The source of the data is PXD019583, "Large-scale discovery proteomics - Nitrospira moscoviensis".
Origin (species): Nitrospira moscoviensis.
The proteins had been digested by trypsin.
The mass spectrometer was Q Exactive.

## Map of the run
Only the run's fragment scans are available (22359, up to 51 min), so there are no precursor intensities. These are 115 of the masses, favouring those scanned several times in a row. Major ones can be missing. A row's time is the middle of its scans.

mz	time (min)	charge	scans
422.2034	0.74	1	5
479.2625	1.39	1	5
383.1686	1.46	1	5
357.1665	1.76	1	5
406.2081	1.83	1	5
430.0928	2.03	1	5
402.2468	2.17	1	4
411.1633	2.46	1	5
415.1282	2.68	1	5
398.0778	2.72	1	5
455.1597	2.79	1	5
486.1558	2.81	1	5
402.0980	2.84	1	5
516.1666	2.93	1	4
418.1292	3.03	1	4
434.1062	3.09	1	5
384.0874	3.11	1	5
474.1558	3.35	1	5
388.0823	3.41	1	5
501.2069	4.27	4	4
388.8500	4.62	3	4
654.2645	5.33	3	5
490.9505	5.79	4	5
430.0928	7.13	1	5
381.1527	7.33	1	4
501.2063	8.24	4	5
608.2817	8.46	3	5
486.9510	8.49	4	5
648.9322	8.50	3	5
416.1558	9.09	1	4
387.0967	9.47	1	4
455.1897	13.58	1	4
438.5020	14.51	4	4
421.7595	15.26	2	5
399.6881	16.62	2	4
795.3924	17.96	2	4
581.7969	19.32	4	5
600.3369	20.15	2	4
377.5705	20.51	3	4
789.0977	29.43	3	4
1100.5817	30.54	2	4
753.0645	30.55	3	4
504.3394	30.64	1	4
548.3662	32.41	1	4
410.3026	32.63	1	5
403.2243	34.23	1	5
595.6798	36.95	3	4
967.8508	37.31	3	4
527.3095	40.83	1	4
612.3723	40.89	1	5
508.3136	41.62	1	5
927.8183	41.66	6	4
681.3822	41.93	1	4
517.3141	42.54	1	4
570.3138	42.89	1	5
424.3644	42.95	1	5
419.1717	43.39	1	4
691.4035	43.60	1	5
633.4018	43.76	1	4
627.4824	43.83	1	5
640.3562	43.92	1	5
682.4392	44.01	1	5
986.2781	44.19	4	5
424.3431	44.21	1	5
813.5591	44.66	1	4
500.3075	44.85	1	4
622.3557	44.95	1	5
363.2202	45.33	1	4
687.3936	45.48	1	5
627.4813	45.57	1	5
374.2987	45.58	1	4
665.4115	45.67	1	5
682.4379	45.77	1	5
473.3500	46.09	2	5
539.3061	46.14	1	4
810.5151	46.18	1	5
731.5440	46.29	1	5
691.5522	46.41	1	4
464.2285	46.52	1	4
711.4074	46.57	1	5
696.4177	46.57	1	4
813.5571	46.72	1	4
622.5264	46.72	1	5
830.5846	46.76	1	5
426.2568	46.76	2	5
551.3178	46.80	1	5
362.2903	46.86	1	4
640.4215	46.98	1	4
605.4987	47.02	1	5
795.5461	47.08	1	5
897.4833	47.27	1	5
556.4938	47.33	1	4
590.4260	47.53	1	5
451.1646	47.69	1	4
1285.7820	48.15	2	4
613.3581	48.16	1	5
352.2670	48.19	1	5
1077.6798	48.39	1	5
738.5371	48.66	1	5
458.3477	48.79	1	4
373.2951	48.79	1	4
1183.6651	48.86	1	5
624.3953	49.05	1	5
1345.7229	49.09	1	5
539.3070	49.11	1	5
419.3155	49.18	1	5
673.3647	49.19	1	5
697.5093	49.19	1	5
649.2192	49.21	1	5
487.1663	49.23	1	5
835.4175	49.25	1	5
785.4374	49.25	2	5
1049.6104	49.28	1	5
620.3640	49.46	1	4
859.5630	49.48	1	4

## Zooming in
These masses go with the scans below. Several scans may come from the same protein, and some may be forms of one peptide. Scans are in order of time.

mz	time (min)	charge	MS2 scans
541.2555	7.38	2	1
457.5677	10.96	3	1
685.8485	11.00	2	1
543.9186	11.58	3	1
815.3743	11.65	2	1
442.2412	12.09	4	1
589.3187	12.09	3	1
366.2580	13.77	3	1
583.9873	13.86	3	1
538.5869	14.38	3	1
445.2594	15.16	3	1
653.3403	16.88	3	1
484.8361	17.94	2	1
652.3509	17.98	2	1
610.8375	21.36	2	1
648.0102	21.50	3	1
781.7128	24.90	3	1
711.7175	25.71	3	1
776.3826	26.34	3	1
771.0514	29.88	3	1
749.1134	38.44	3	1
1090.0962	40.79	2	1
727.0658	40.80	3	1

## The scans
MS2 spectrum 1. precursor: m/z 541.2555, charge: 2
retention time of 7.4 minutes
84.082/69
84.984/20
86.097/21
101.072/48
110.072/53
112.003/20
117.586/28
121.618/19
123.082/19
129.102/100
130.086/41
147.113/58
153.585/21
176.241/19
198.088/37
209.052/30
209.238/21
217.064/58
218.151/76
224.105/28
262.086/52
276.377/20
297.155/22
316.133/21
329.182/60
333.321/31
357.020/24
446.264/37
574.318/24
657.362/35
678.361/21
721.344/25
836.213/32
Fragment ions:
84.08 → immonium K-NH3
101.07 → immonium Q
129.10 → y(1)-H2O
130.09 → y(1)-NH3
147.11 → y(1)
198.09 → b(2)-CH4SO
218.15 → y(2)
262.09 → b(2)
297.16 → b(3)-CH4SO
329.18 → y(3)-H2O
446.26 → y(4)
574.32 → y(5)
657.36 → y(6)-CH4SO
721.34 → y(6)
Candidates, best first:
1. M[Oxidation]NVM[Oxidation]QVEAK (confidence 99%)

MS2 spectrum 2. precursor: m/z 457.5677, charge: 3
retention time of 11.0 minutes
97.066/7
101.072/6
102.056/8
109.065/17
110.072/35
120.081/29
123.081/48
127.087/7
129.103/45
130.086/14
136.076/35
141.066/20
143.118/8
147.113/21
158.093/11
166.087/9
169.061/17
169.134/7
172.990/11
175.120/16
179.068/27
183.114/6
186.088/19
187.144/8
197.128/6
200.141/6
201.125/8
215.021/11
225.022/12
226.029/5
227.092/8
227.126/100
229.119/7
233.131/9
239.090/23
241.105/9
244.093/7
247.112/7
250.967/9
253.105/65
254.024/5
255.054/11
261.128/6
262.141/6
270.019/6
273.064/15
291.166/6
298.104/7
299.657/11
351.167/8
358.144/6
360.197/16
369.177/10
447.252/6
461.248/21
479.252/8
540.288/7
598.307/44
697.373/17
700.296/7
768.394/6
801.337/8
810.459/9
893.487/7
Fragment ions:
101.07 → immonium Q
102.06 → immonium E
110.07 → immonium H
158.09 → a(2)
169.06 → b(2)-NH3
175.12 → y(1)
186.09 → b(2)
298.10 → b(3)-NH3
299.66 → y(5)(2+)
360.20 → y(3)
447.25 → y(8)-CH4SO(2+)
461.25 → y(4)
479.25 → y(8)(2+)
598.31 → y(5)
697.37 → y(6)
810.46 → y(7)
Candidates, best first:
1. ANEVM[Oxidation]LVHTQGR (confidence 99%)

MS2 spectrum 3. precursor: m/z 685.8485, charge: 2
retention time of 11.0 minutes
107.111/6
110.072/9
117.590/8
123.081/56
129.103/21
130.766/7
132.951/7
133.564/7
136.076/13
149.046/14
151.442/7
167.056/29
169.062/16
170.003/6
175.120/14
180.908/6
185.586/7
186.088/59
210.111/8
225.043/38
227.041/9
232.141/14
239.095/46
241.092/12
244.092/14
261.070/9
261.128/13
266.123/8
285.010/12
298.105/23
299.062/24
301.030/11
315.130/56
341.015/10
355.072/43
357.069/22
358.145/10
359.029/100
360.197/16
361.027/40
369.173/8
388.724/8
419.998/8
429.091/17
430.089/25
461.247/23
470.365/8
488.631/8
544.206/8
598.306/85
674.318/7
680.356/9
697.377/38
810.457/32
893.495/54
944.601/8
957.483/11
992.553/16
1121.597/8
Same neutral mass as scan 2, in a different charge state and at about the same time. Recurring here: scan 2's b(2), y(1), y(3), y(4), y(5), y(6) and y(7).
Fragment ions:
110.07 → immonium H
169.06 → b(2)-NH3
175.12 → y(1)
186.09 → b(2)
232.14 → y(2)
298.11 → b(3)-NH3
315.13 → b(3)
360.20 → y(3)
461.25 → y(4)
544.21 → b(5)-NH3
598.31 → y(5)
674.32 → b(6)
680.36 → y(6)-NH3
697.38 → y(6)
810.46 → y(7)
893.50 → y(8)-CH4SO
957.48 → y(8)
Candidates, best first:
1. ANEVM[Oxidation]LVHTQGR (confidence 99%)

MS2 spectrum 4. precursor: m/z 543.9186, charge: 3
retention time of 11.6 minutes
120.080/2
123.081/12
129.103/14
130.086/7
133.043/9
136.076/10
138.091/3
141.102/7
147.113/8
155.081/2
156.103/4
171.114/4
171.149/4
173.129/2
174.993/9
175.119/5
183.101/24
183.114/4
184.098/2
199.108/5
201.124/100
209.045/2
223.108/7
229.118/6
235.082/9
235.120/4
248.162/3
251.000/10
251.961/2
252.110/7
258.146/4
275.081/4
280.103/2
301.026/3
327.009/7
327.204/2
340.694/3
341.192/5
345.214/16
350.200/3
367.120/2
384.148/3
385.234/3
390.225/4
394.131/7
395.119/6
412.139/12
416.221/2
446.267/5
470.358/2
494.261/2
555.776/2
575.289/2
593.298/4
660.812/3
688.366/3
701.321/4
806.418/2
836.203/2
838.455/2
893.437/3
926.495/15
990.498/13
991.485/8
Fragment ions:
129.10 → y(1)-H2O
130.09 → y(1)-NH3
133.04 → immonium C(cam)
147.11 → y(1)
201.12 → a(2)
229.12 → b(2)
248.16 → y(2)
327.20 → y(3)-H2O
345.21 → y(3)
412.14 → int C[Carbamidomethyl]NH
446.27 → y(4)
555.78 → y(10)-NH3(2+)
575.29 → y(5)-H2O
593.30 → y(5)
701.32 → y(12)(2+)
806.42 → y(7)
893.44 → y(8)
926.50 → y(9)-CH4SO
990.50 → y(9)
Candidates, best first:
1. DLC[Carbamidomethyl]NHPSNVM[Oxidation]TPTK (confidence 99%)

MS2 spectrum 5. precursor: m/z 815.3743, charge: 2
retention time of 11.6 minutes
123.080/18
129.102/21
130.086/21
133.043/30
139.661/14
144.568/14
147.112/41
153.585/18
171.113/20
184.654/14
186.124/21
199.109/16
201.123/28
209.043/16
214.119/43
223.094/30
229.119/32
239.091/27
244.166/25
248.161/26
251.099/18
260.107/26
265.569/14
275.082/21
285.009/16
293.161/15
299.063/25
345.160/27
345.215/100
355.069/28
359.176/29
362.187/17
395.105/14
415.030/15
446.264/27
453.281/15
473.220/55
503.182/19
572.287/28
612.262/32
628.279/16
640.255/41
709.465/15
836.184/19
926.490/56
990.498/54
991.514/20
The same neutral mass as scan 4, in a different charge state and at about the same time. Shared peaks include scan 4's b(2), y(1), y(2), y(3), y(4) and y(9).
Fragment ions:
129.10 → y(1)-H2O
130.09 → y(1)-NH3
133.04 → immonium C(cam)
147.11 → y(1)
201.12 → a(2)
229.12 → b(2)
248.16 → y(2)
345.22 → y(3)
446.26 → y(4)
612.26 → a(5)
640.26 → b(5)
990.50 → y(9)
Candidates, best first:
1. DLC[Carbamidomethyl]NHPSNVM[Oxidation]TPTK (confidence 99%)

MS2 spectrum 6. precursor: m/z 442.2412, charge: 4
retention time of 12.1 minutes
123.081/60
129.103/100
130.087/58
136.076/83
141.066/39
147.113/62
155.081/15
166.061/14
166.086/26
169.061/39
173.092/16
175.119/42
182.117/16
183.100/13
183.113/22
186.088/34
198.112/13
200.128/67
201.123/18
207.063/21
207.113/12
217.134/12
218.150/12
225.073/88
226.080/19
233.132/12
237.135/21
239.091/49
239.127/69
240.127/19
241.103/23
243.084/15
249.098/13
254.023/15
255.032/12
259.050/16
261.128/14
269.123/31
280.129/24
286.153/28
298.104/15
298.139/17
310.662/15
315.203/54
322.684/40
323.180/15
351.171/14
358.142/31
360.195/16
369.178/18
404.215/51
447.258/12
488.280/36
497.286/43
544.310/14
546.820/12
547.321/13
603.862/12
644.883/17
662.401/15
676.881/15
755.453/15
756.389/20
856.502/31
Relative to scan 3, this peptide measures about 395.25 Da heavier. Shared peaks include that scan's b(2). Shifted by that mass: scan 3's y(3) to 755.45 (y(7) here), y(4) to 856.50 (y(8) here).
Fragment ions:
129.10 → y(1)-H2O
130.09 → y(1)-NH3
147.11 → y(1)
169.06 → b(2)-NH3
186.09 → b(2)
201.12 → y(2)-NH3
218.15 → y(2)
298.10 → b(3)-NH3
315.20 → y(3)
360.20 → int VM[Oxidation]L
488.28 → y(9)-H2O(2+)
497.29 → y(9)(2+)
546.82 → y(10)(2+)
547.32 → y(10)(2+) M+1
644.88 → y(12)-CH4SO(2+)
676.88 → y(12)(2+)
755.45 → y(7)
856.50 → y(8)
Candidates, best first:
1. ANEVM[Oxidation]LVHTQGRVPAK (confidence 99%)

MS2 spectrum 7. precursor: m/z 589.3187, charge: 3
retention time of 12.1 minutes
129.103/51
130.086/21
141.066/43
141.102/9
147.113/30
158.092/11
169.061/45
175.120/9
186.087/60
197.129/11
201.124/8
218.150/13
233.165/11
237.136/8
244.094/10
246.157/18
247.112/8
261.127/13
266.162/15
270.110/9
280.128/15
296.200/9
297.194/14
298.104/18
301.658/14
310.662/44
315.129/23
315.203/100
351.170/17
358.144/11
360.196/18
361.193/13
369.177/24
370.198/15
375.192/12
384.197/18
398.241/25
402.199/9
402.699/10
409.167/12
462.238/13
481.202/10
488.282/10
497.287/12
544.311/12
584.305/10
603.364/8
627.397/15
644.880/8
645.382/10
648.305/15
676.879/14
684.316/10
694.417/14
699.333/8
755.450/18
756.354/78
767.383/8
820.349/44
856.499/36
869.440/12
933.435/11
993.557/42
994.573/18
The same neutral mass as scan 6, in a different charge state and at about the same time. The peaks in common include scan 6's b(2), y(1), y(2), y(3), y(7), y(8), y(9)(2+) and y(12)(2+).
Fragment ions:
129.10 → y(1)-H2O
130.09 → y(1)-NH3
147.11 → y(1)
158.09 → a(2)
169.06 → b(2)-NH3
186.09 → b(2)
197.13 → int VP
201.12 → y(2)-NH3
218.15 → y(2)
237.14 → int VH
244.09 → int NE
247.11 → int VM[Oxidation]
261.13 → int M[Oxidation]L
297.19 → y(3)-H2O
298.10 → b(3)-NH3
315.13 → b(3)
315.20 → y(3)
360.20 → int VM[Oxidation]L
488.28 → y(9)-H2O(2+)
497.29 → y(9)(2+)
603.36 → y(11)(2+)
627.40 → y(6)
644.88 → y(12)-CH4SO(2+)
645.38 → y(12)-CH4SO(2+) M+1
676.88 → y(12)(2+)
755.45 → y(7)
756.35 → b(7)-NH3
856.50 → y(8)
993.56 → y(9)
Candidates, best first:
1. ANEVM[Oxidation]LVHTQGRVPAK (confidence 99%)
Another precursor seems to contribute: HKPSSM[Oxidation]FLGDADM[Oxidation]PAK/3 at m/z 588.61, with b(2) 266.16, y(4) 462.24, y(6) 648.31, b(6) 684.32, y(8) 820.35, y(9) 933.44

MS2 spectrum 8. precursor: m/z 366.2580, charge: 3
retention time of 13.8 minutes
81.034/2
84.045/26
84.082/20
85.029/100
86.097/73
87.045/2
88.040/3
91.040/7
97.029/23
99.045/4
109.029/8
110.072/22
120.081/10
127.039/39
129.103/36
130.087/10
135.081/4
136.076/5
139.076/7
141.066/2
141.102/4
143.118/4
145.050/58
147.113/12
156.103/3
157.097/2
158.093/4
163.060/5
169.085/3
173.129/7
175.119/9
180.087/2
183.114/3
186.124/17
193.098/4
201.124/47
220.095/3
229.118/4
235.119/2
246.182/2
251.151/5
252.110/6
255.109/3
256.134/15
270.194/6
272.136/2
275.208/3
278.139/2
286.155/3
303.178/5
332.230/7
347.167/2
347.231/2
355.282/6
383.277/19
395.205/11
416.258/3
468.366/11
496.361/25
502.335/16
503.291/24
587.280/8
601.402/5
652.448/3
Fragment ions:
84.08 → immonium K-NH3
86.10 → immonium L/I
129.10 → y(1)-H2O
130.09 → y(1)-NH3
147.11 → y(1)
270.19 → b(2)
275.21 → y(2)
332.23 → y(3)
355.28 → a(3)
383.28 → b(3)
468.37 → a(4)
496.36 → b(4)
502.34 → y(5)
601.40 → y(6)
652.45 → b(6)
Candidates, best first:
1. RIILVGLGKK (confidence 99%)

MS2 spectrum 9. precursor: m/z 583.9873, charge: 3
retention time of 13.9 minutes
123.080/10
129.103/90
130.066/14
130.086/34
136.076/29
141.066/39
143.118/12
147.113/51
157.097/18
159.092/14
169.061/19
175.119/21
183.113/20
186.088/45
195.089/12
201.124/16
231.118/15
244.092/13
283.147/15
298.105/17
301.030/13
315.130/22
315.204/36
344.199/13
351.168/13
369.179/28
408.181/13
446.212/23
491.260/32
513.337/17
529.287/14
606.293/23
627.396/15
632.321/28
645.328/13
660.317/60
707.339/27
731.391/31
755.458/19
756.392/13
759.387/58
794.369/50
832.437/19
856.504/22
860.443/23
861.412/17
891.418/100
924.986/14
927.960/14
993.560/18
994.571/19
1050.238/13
Compared with scan 7, this peptide measures about 15.99 Da lighter. Shared peaks include scan 7's b(2), b(3), y(1), y(3), y(6), y(7), y(8) and y(9).
Fragment ions:
129.10 → y(1)-H2O
130.09 → y(1)-NH3
147.11 → y(1)
169.06 → b(2)-NH3
186.09 → b(2)
201.12 → y(2)-NH3
298.11 → b(3)-NH3
315.13 → b(3)
315.20 → y(3)
344.20 → int VML
627.40 → y(6)
755.46 → y(7)
856.50 → y(8)
993.56 → y(9)
994.57 → y(9) M+1
Candidates, best first:
1. ANEVMLVHTQGRVPAK (confidence 99%)

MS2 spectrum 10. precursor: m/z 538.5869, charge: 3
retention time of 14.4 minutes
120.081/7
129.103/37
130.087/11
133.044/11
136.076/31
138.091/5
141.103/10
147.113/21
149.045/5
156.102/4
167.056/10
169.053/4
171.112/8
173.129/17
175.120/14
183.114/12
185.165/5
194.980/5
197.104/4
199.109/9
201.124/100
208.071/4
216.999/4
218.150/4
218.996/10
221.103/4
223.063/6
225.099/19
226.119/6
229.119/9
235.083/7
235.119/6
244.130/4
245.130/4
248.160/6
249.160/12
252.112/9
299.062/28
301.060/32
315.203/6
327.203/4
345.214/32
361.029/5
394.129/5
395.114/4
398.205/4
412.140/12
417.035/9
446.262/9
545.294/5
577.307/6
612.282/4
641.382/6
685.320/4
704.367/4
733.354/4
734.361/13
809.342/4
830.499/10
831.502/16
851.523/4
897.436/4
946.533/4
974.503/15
Compared with scan 4, this peptide measures about 16.00 Da lighter. Shared peaks include that scan's b(2), y(1), y(2), y(3) and y(4). Shifted by that mass: that scan's y(5) to 577.31, y(9) to 974.50.
Fragment ions:
129.10 → y(1)-H2O
130.09 → y(1)-NH3
133.04 → immonium C(cam)
147.11 → y(1)
201.12 → a(2)
229.12 → b(2)
248.16 → y(2)
327.20 → y(3)-H2O
345.21 → y(3)
398.21 → int PSNV
412.14 → int C[Carbamidomethyl]NH
446.26 → y(4)
577.31 → y(5)
974.50 → y(9)
Candidates, best first:
1. DLC[Carbamidomethyl]NHPSNVMTPTK (confidence 99%)

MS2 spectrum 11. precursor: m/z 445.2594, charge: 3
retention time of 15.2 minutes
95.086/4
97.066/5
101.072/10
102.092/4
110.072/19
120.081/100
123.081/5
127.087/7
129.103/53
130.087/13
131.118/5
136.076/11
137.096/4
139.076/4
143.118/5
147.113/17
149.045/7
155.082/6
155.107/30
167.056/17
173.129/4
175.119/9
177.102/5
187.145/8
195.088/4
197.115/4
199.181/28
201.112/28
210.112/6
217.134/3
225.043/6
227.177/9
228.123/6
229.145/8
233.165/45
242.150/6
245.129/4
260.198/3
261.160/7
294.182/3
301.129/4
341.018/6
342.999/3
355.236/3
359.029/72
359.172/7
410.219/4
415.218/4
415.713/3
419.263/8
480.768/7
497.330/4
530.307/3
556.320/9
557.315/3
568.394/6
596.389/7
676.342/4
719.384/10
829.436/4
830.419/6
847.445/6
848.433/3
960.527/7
Fragment ions:
101.07 → immonium Q
110.07 → immonium H
120.08 → immonium F
129.10 → y(1)-H2O
130.09 → y(1)-NH3
136.08 → immonium Y
147.11 → y(1)
233.17 → a(2)
261.16 → b(2)
355.24 → int ILQ
415.22 → y(7)-H2O(2+)
415.71 → y(7)-NH3(2+)
419.26 → y(4)
480.77 → y(8)(2+)
556.32 → y(5)
719.38 → y(6)
829.44 → y(7)-H2O
830.42 → y(7)-NH3
847.45 → y(7)
960.53 → y(8)
Candidates, best first:
1. FIILQYHGSKK (confidence 99%)

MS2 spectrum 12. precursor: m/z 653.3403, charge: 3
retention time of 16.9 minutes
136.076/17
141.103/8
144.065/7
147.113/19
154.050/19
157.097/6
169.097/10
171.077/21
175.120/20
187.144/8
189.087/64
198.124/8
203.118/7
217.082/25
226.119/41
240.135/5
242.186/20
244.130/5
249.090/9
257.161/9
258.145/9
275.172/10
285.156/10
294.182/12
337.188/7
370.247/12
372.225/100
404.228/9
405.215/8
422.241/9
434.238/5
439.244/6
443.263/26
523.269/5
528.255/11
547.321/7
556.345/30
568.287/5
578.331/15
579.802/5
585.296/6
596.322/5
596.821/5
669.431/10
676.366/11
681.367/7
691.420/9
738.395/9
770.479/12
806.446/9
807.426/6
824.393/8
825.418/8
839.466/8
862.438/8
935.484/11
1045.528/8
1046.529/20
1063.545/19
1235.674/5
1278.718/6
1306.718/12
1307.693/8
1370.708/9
Fragment ions:
147.11 → y(1)
189.09 → a(2)
217.08 → b(2)
257.16 → y(2)-H2O
258.15 → y(2)-NH3
275.17 → y(2)
372.23 → y(3)
439.24 → int PANR
443.26 → y(4)
556.35 → y(5)
568.29 → int PANRE
669.43 → y(6)
681.37 → int PANREI
770.48 → y(7)
Candidates, best first:
1. SEPANREIGSM[Oxidation]TILAPQK (confidence 90%)
Another precursor seems to contribute: IKQEDIGVQFK/2 at m/z 652.87, with b(2) 242.19, y(2) 294.18, b(3) 370.25, y(3) 422.24, y(5) 578.33, y(6) 691.42, y(7) 806.45, y(8) 935.48, y(9) 1063.55

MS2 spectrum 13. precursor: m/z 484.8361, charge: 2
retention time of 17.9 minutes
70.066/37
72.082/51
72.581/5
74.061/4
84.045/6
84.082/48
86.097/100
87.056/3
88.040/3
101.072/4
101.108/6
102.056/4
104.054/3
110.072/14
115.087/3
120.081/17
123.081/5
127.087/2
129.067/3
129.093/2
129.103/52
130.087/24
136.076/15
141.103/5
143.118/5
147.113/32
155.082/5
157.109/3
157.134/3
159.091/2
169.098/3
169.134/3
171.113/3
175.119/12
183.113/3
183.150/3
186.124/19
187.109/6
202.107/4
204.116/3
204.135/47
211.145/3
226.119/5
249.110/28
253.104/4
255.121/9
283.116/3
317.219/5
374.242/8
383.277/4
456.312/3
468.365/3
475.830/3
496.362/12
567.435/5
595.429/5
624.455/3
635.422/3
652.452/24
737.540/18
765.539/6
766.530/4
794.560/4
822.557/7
Against scan 8, this peptide measures about 128.09 Da lighter. Shared peaks include that scan's b(3), b(4), b(6) and y(1). Moved by the same mass: scan 8's y(3) to 204.14 (y(2) here), y(5) to 374.24 (y(4) here).
Fragment ions:
72.08 → immonium V
84.08 → immonium K-NH3
86.10 → immonium L/I
101.11 → immonium K
129.10 → y(1)-H2O
130.09 → y(1)-NH3
143.12 → int GL-CO
147.11 → y(1)
171.11 → int GL
186.12 → y(2)-H2O
187.11 → y(2)-NH3
204.14 → y(2)
317.22 → y(3)
374.24 → y(4)
383.28 → b(3)
468.37 → a(4)
475.83 → p-H2O(2+)
496.36 → b(4)
567.44 → a(5)
595.43 → b(5)
624.46 → a(6)
635.42 → b(6)-NH3
652.45 → b(6)
737.54 → a(7)
765.54 → b(7)
794.56 → a(8)
822.56 → b(8)
Candidates, best first:
1. RIILVGLGK (confidence 99%)

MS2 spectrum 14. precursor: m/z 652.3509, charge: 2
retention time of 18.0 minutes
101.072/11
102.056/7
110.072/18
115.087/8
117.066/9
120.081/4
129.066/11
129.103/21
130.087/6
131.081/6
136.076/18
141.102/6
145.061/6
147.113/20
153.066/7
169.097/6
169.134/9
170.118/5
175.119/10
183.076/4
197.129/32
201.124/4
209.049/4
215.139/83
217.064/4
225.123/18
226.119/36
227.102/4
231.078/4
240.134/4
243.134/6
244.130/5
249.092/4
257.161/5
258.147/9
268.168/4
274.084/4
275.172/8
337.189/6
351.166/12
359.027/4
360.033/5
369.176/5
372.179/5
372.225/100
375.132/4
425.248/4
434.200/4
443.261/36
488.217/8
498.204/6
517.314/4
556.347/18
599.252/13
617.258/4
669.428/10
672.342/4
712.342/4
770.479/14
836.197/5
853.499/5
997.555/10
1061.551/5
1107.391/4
Against scan 12, the neutral mass is about 654.31 Da lighter. Shared peaks include scan 12's y(1), y(2), y(3), y(4), y(5), y(6) and y(7).
Fragment ions:
101.07 → immonium Q
102.06 → a(1)
117.07 → int GS-CO
129.10 → y(1)-H2O
130.09 → y(1)-NH3
141.10 → int AP-CO
145.06 → int GS
147.11 → y(1)
169.10 → int AP
215.14 → a(2)
225.12 → b(2)-H2O
226.12 → int PQ
231.08 → int M[Oxidation]T-H2O
243.13 → b(2)
249.09 → int M[Oxidation]T
257.16 → y(2)-H2O
258.15 → y(2)-NH3
275.17 → y(2)
369.18 → b(4)-H2O
372.23 → y(3)
443.26 → y(4)
556.35 → y(5)
617.26 → b(6)-H2O
669.43 → y(6)
770.48 → y(7)
Candidates, best first:
1. EIGSM[Oxidation]TILAPQK (confidence 99%)

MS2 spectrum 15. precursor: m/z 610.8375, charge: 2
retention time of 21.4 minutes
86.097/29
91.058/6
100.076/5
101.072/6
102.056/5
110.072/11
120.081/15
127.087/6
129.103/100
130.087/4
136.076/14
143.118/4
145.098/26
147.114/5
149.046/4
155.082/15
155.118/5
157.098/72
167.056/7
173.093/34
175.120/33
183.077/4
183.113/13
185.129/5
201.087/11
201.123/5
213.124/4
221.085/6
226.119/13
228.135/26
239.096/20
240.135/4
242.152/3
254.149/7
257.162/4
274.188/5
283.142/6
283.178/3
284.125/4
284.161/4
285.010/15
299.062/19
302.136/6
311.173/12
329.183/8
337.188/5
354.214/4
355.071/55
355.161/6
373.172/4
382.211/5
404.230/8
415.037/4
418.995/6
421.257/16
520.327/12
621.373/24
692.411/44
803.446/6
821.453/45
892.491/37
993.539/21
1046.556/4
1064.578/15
Fragment ions:
102.06 → immonium E
120.08 → immonium F
129.10 → a(2)
145.10 → int AT-CO
155.08 → int AT-H2O
157.10 → b(2)
173.09 → int AT
175.12 → y(1)
183.08 → int AE-H2O
183.11 → int TV-H2O
201.09 → int AE
201.12 → int TV
228.14 → b(3)
257.16 → y(2)-NH3
274.19 → y(2)
284.13 → int TAE-H2O
302.14 → int TAE
311.17 → b(4)-H2O
329.18 → b(4)
373.17 → int ATAE
382.21 → b(5)-H2O
404.23 → y(3)-NH3
421.26 → y(3)
520.33 → y(4)
621.37 → y(5)
692.41 → y(6)
803.45 → y(7)-H2O
821.45 → y(7)
892.49 → y(8)
993.54 → y(9)
1046.56 → b(11)
1064.58 → y(10)
Candidates, best first:
1. GVATAEATVFVR (confidence 99%)

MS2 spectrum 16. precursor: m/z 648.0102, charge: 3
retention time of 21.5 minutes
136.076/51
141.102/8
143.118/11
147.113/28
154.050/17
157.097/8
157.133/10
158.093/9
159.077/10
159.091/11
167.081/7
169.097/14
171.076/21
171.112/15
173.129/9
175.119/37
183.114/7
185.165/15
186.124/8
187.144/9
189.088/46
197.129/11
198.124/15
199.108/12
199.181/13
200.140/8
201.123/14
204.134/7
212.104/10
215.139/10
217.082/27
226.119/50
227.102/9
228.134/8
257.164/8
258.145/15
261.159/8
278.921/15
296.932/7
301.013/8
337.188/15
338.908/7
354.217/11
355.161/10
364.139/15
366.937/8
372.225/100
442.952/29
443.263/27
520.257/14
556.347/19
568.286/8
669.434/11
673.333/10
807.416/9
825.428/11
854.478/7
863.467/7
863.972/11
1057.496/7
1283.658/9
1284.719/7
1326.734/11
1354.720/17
Against scan 12, this peptide measures about 15.99 Da lighter. The peaks in common include that scan's b(2), y(1), y(3), y(4), y(5) and y(6).
Fragment ions:
147.11 → y(1)
189.09 → a(2)
217.08 → b(2)
257.16 → y(2)-H2O
258.15 → y(2)-NH3
354.22 → y(3)-H2O
372.23 → y(3)
443.26 → y(4)
556.35 → y(5)
568.29 → int PANRE
669.43 → y(6)
825.43 → b(16)-H2O(2+)
863.47 → y(16)(2+)
863.97 → y(16)(2+) M+1
Candidates, best first:
1. SEPANREIGSMTILAPQK (confidence 90%)

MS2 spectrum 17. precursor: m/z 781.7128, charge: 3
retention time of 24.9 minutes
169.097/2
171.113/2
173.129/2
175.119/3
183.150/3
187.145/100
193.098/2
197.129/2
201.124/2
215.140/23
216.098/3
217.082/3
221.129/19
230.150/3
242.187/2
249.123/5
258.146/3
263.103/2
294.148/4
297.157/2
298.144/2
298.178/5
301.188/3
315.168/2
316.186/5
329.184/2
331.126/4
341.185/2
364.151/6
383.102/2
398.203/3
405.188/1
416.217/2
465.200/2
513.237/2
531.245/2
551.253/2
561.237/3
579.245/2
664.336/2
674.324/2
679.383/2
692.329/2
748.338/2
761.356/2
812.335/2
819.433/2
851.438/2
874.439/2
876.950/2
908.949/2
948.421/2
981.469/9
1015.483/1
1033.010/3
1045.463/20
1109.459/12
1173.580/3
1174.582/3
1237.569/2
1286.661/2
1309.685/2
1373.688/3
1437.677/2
Fragment ions:
169.10 → int PA
171.11 → int GI
173.13 → int IS-CO
187.15 → a(2)
197.13 → b(2)-H2O
201.12 → int IS
215.14 → b(2)
216.10 → int TGG
217.08 → int DT
221.13 → int TF-CO
230.15 → y(2)-CH4SO
242.19 → int LK
249.12 → int TF
258.15 → int GIS
263.10 → int FD
294.15 → y(2)
298.18 → b(3)-H2O
315.17 → int GGIS
316.19 → b(3)
329.18 → int TGGI
331.13 → int DTGG
364.15 → int TFD
405.19 → y(3)-NH3
465.20 → int TFDT
551.25 → y(4)
812.34 → y(6)
1045.46 → y(9)-CH4SO
1109.46 → y(9)
1237.57 → y(10)
1437.68 → y(12)
Candidates, best first:
1. TITFDTGGISLKPAENM[Oxidation]EQM[Oxidation]K (confidence 90%)

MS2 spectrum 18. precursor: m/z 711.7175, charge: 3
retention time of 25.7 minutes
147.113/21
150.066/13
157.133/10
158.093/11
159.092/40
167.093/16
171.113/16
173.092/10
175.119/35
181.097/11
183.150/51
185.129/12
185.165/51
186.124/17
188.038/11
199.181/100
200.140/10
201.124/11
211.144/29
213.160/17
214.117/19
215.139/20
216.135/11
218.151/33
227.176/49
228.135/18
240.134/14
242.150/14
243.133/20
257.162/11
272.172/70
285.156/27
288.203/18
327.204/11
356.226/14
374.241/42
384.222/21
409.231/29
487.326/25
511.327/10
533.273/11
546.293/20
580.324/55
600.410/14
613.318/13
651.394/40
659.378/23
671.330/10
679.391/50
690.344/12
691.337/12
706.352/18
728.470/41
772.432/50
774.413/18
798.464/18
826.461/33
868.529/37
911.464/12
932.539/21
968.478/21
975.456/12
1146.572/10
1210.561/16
Fragment ions:
147.11 → y(1)
199.18 → a(2)
200.14 → y(2)-H2O
201.12 → y(2)-NH3
218.15 → y(2)
227.18 → b(2)
228.14 → int GVA
242.15 → int ALG
356.23 → y(8)-NH3(2+)
374.24 → y(4)
487.33 → y(5)
600.41 → y(6)
728.47 → y(8)
868.53 → y(10)-CH4SO
Candidates, best first:
1. ILEQKEM[Oxidation]EALGM[Oxidation]GALLGVAK (confidence 90%)

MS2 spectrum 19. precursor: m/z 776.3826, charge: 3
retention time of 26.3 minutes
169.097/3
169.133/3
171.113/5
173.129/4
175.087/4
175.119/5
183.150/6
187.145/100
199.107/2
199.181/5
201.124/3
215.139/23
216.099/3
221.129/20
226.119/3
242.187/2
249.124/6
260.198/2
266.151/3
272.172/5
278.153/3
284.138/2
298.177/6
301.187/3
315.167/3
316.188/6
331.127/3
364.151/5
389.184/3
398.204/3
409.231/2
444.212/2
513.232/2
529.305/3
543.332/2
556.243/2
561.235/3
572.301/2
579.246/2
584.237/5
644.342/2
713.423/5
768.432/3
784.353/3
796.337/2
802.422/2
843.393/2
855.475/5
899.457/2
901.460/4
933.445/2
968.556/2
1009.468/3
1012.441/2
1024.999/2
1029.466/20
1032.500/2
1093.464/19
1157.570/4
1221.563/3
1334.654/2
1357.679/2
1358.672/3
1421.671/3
Against scan 17, this peptide measures about 15.99 Da lighter. Shared peaks include that scan's b(2) and b(3). Moved by the same mass: scan 17's y(2) to 278.15, y(6) to 796.34, y(9) to 1093.46, y(10) to 1221.56, y(12) to 1421.67.
Fragment ions:
169.10 → int PA
171.11 → int GI
173.13 → int IS-CO
187.15 → a(2)
201.12 → int IS
215.14 → b(2)
216.10 → int TGG
221.13 → int TF-CO
242.19 → int LK
249.12 → int TF
278.15 → y(2)
298.18 → b(3)-H2O
315.17 → int GGIS
316.19 → b(3)
331.13 → int DTGG
364.15 → int TFD
389.18 → y(3)-NH3
796.34 → y(6)
1029.47 → y(9)-CH4SO
1093.46 → y(9)
1157.57 → y(10)-CH4SO
1221.56 → y(10)
1334.65 → y(11)
1357.68 → y(12)-CH4SO
1358.67 → y(12)-CH4SO M+1
1421.67 → y(12)
Candidates, best first:
1. TITFDTGGISLKPAENM[Oxidation]EQMK (confidence 85%)

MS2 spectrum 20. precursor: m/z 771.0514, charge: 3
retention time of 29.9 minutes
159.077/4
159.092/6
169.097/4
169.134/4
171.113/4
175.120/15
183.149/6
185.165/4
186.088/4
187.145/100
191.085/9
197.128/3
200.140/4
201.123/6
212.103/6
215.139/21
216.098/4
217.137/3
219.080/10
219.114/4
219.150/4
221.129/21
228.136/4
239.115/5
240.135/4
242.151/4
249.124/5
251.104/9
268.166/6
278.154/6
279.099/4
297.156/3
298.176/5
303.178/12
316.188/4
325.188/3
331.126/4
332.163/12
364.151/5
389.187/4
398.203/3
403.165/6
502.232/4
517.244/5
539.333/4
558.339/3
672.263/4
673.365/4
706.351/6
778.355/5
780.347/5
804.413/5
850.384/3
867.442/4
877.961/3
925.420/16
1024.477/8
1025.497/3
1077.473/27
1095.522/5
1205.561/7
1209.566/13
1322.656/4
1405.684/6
Against scan 19, this peptide measures about 15.99 Da lighter. Recurring here: that scan's b(2), b(3) and y(2). Shifted by that mass: that scan's y(6) to 780.35, y(9) to 1077.47, y(10) to 1205.56, y(12) to 1405.68.
Fragment ions:
187.15 → a(2)
197.13 → b(2)-H2O
215.14 → b(2)
216.10 → int TGG
228.14 → int GGI
278.15 → y(2)
298.18 → b(3)-H2O
316.19 → b(3)
331.13 → int DTGG
364.15 → int TFD
389.19 → y(3)-NH3
517.24 → y(4)-H2O
672.26 → int PAENME
780.35 → y(6)
867.44 → y(16)(2+)
1077.47 → y(9)
1205.56 → y(10)
1405.68 → y(12)
Candidates, best first:
1. TITFDTGGISLKPAENMEQMK (confidence 90%)

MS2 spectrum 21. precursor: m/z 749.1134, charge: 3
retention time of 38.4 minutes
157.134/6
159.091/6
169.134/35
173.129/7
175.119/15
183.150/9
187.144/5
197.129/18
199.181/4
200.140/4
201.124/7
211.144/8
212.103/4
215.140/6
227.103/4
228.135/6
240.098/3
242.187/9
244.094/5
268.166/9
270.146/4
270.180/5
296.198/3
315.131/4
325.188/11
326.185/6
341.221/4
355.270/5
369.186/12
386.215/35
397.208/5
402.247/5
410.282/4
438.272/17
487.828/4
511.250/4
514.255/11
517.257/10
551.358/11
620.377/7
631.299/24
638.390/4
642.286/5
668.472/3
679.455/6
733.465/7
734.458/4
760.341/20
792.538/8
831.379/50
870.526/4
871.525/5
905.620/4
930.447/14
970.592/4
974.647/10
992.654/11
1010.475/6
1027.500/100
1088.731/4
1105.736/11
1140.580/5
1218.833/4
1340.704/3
Fragment ions:
169.13 → b(3)-H2O(2+)
173.13 → int IS-CO
175.12 → y(1)
183.15 → int LP-CO
197.13 → int PV
200.14 → int LN-CO
201.12 → int IS
211.14 → int LP
212.10 → int PGG
228.14 → int LN
242.19 → b(2)
244.09 → int EN
268.17 → int PVA
315.13 → int AEN
325.19 → int PLN
341.22 → int LNL
355.27 → b(3)
369.19 → y(4)-NH3
386.22 → y(4)
397.21 → int PVAE
438.27 → int LPLN
487.83 → b(9)-H2O(2+)
511.25 → int PVAEN
514.26 → y(10)(2+)
517.26 → y(5)
551.36 → int PLNLI
631.30 → y(6)
638.39 → int PLNLIS
679.46 → b(6)
760.34 → y(7)
792.54 → b(7)
831.38 → y(8)
905.62 → b(8)
930.45 → y(9)
974.65 → b(9)-H2O
992.65 → b(9)
1010.48 → y(10)-NH3
1027.50 → y(10)
1105.74 → b(10)
1140.58 → y(11)
1340.70 → y(13)
Candidates, best first:
1. LKLPLNLISILPVAENMPGGR (confidence 99%)

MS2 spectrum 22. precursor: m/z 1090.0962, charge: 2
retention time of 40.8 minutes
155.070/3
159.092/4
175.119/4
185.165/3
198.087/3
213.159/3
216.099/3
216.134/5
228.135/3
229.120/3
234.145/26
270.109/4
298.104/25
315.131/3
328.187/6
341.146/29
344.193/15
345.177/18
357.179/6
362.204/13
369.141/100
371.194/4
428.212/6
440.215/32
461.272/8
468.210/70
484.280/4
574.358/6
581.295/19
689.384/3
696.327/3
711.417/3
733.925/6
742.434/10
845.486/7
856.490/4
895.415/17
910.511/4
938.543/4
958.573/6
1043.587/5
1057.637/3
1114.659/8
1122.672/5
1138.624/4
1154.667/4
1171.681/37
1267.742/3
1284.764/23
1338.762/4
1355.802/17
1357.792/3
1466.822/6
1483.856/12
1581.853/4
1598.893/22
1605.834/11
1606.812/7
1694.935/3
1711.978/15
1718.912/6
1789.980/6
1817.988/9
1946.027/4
Fragment ions:
185.17 → int VL-CO
198.09 → int QS-H2O
213.16 → int VL
216.10 → int QS
216.13 → y(2)-H2O
228.14 → int VQ
229.12 → int LD
234.15 → y(2)
270.11 → a(3)
298.10 → b(3)
315.13 → int DQA
328.19 → int VLD
341.15 → a(4)
344.19 → y(3)-H2O
345.18 → y(3)-NH3
357.18 → int LDQ
362.20 → y(3)
369.14 → b(4)
428.21 → int LDQA
440.22 → a(5)
461.27 → y(4)
468.21 → b(5)
574.36 → y(5)
581.30 → b(6)
689.38 → y(6)
696.33 → b(7)
733.93 → y(14)-NH3(2+)
742.43 → y(14)(2+)
845.49 → y(7)
856.49 → y(16)(2+)
895.42 → b(9)
958.57 → y(8)
1057.64 → y(9)
1114.66 → y(10)
1171.68 → y(11)
1267.74 → y(12)-NH3
1284.76 → y(12)
1355.80 → y(13)
1483.86 → y(14)
1581.85 → y(15)-NH3
1598.89 → y(15)
1605.83 → b(16)
1694.94 → y(16)-NH3
1711.98 → y(16)
1718.91 → b(17)
1789.98 → a(18)
1817.99 → b(18)
1946.03 → b(19)
Candidates, best first:
1. [Gln->pyro-Glu]-QDAAVLDQALGGVLRDLVQSK (confidence 99%)

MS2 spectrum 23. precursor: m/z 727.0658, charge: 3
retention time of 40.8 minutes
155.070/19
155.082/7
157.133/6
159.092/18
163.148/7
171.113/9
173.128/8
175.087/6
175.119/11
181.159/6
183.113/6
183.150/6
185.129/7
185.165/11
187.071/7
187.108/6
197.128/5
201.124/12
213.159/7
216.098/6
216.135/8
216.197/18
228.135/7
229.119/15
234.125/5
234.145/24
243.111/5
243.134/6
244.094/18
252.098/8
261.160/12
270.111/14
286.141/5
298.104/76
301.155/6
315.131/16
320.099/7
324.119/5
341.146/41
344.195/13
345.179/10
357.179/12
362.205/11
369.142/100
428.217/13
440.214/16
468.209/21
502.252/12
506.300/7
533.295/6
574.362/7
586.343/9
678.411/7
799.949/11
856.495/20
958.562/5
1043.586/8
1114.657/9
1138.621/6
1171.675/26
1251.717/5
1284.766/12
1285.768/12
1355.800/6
The same neutral mass as scan 22, at another charge and at about the same time. Shared peaks include that scan's y(3), y(5), y(8), y(10), y(11), y(12), y(13) and y(16)(2+).
Fragment ions:
157.13 → int AL-CO
171.11 → int AV
185.13 → int AL
185.17 → int VL-CO
187.07 → int DA
201.12 → int LD-CO
213.16 → int VL
216.10 → int QS
216.14 → y(2)-H2O
228.14 → int VQ
229.12 → int LD
234.15 → y(2)
244.09 → int DQ
270.11 → a(3)
298.10 → b(3)
315.13 → int DQA
341.15 → a(4)
344.20 → y(3)-H2O
345.18 → y(3)-NH3
357.18 → int LDQ
362.21 → y(3)
369.14 → b(4)
428.22 → int LDQA
440.21 → a(5)
468.21 → b(5)
574.36 → y(5)
586.34 → y(11)(2+)
678.41 → y(13)(2+)
799.95 → y(15)(2+)
856.50 → y(16)(2+)
958.56 → y(8)
1114.66 → y(10)
1171.68 → y(11)
1284.77 → y(12)
1285.77 → y(12) M+1
1355.80 → y(13)
Candidates, best first:
1. [Gln->pyro-Glu]-QDAAVLDQALGGVLRDLVQSK (confidence 99%)

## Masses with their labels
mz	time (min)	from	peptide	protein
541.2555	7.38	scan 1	M[Oxidation]NVM[Oxidation]QVEAK	pepA
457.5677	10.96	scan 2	ANEVM[Oxidation]LVHTQGR	pepA
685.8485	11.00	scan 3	ANEVM[Oxidation]LVHTQGR	pepA
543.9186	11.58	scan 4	DLC[Carbamidomethyl]NHPSNVM[Oxidation]TPTK	pepA
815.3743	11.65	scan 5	DLC[Carbamidomethyl]NHPSNVM[Oxidation]TPTK	pepA
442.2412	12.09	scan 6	ANEVM[Oxidation]LVHTQGRVPAK	pepA
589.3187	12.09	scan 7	ANEVM[Oxidation]LVHTQGRVPAK	pepA
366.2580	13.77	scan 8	RIILVGLGKK	pepA
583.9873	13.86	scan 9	ANEVMLVHTQGRVPAK	pepA
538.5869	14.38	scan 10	DLC[Carbamidomethyl]NHPSNVMTPTK	pepA
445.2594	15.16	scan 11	FIILQYHGSKK	pepA
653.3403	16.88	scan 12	SEPANREIGSM[Oxidation]TILAPQK	pepA
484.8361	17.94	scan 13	RIILVGLGK	pepA
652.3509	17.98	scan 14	EIGSM[Oxidation]TILAPQK	pepA
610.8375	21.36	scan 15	GVATAEATVFVR	pepA
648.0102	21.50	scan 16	SEPANREIGSMTILAPQK	pepA
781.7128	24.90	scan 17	TITFDTGGISLKPAENM[Oxidation]EQM[Oxidation]K	pepA
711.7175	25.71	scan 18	ILEQKEM[Oxidation]EALGM[Oxidation]GALLGVAK	pepA
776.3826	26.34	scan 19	TITFDTGGISLKPAENM[Oxidation]EQMK	pepA
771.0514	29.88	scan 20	TITFDTGGISLKPAENMEQMK	pepA
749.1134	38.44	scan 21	LKLPLNLISILPVAENMPGGR	pepA
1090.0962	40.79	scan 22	[Gln->pyro-Glu]-QDAAVLDQALGGVLRDLVQSK	pepA
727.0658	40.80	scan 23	[Gln->pyro-Glu]-QDAAVLDQALGGVLRDLVQSK	pepA

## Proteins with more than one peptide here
- Scans 1, 2, 3, 4, 5, 6, 7, 8, 9, 10, 11, 12, 13, 14, 15, 16, 17, 18, 19, 20, 21, 22 and 23: 14 peptides of Probable cytosol aminopeptidase (pepA, A0A0K2G6Y2). These scans cover residues 1-9, 34-54, 60-85, 149-166, 179-204, 222-241, 249-259, 271-291 and 310-330 of its 502 residues.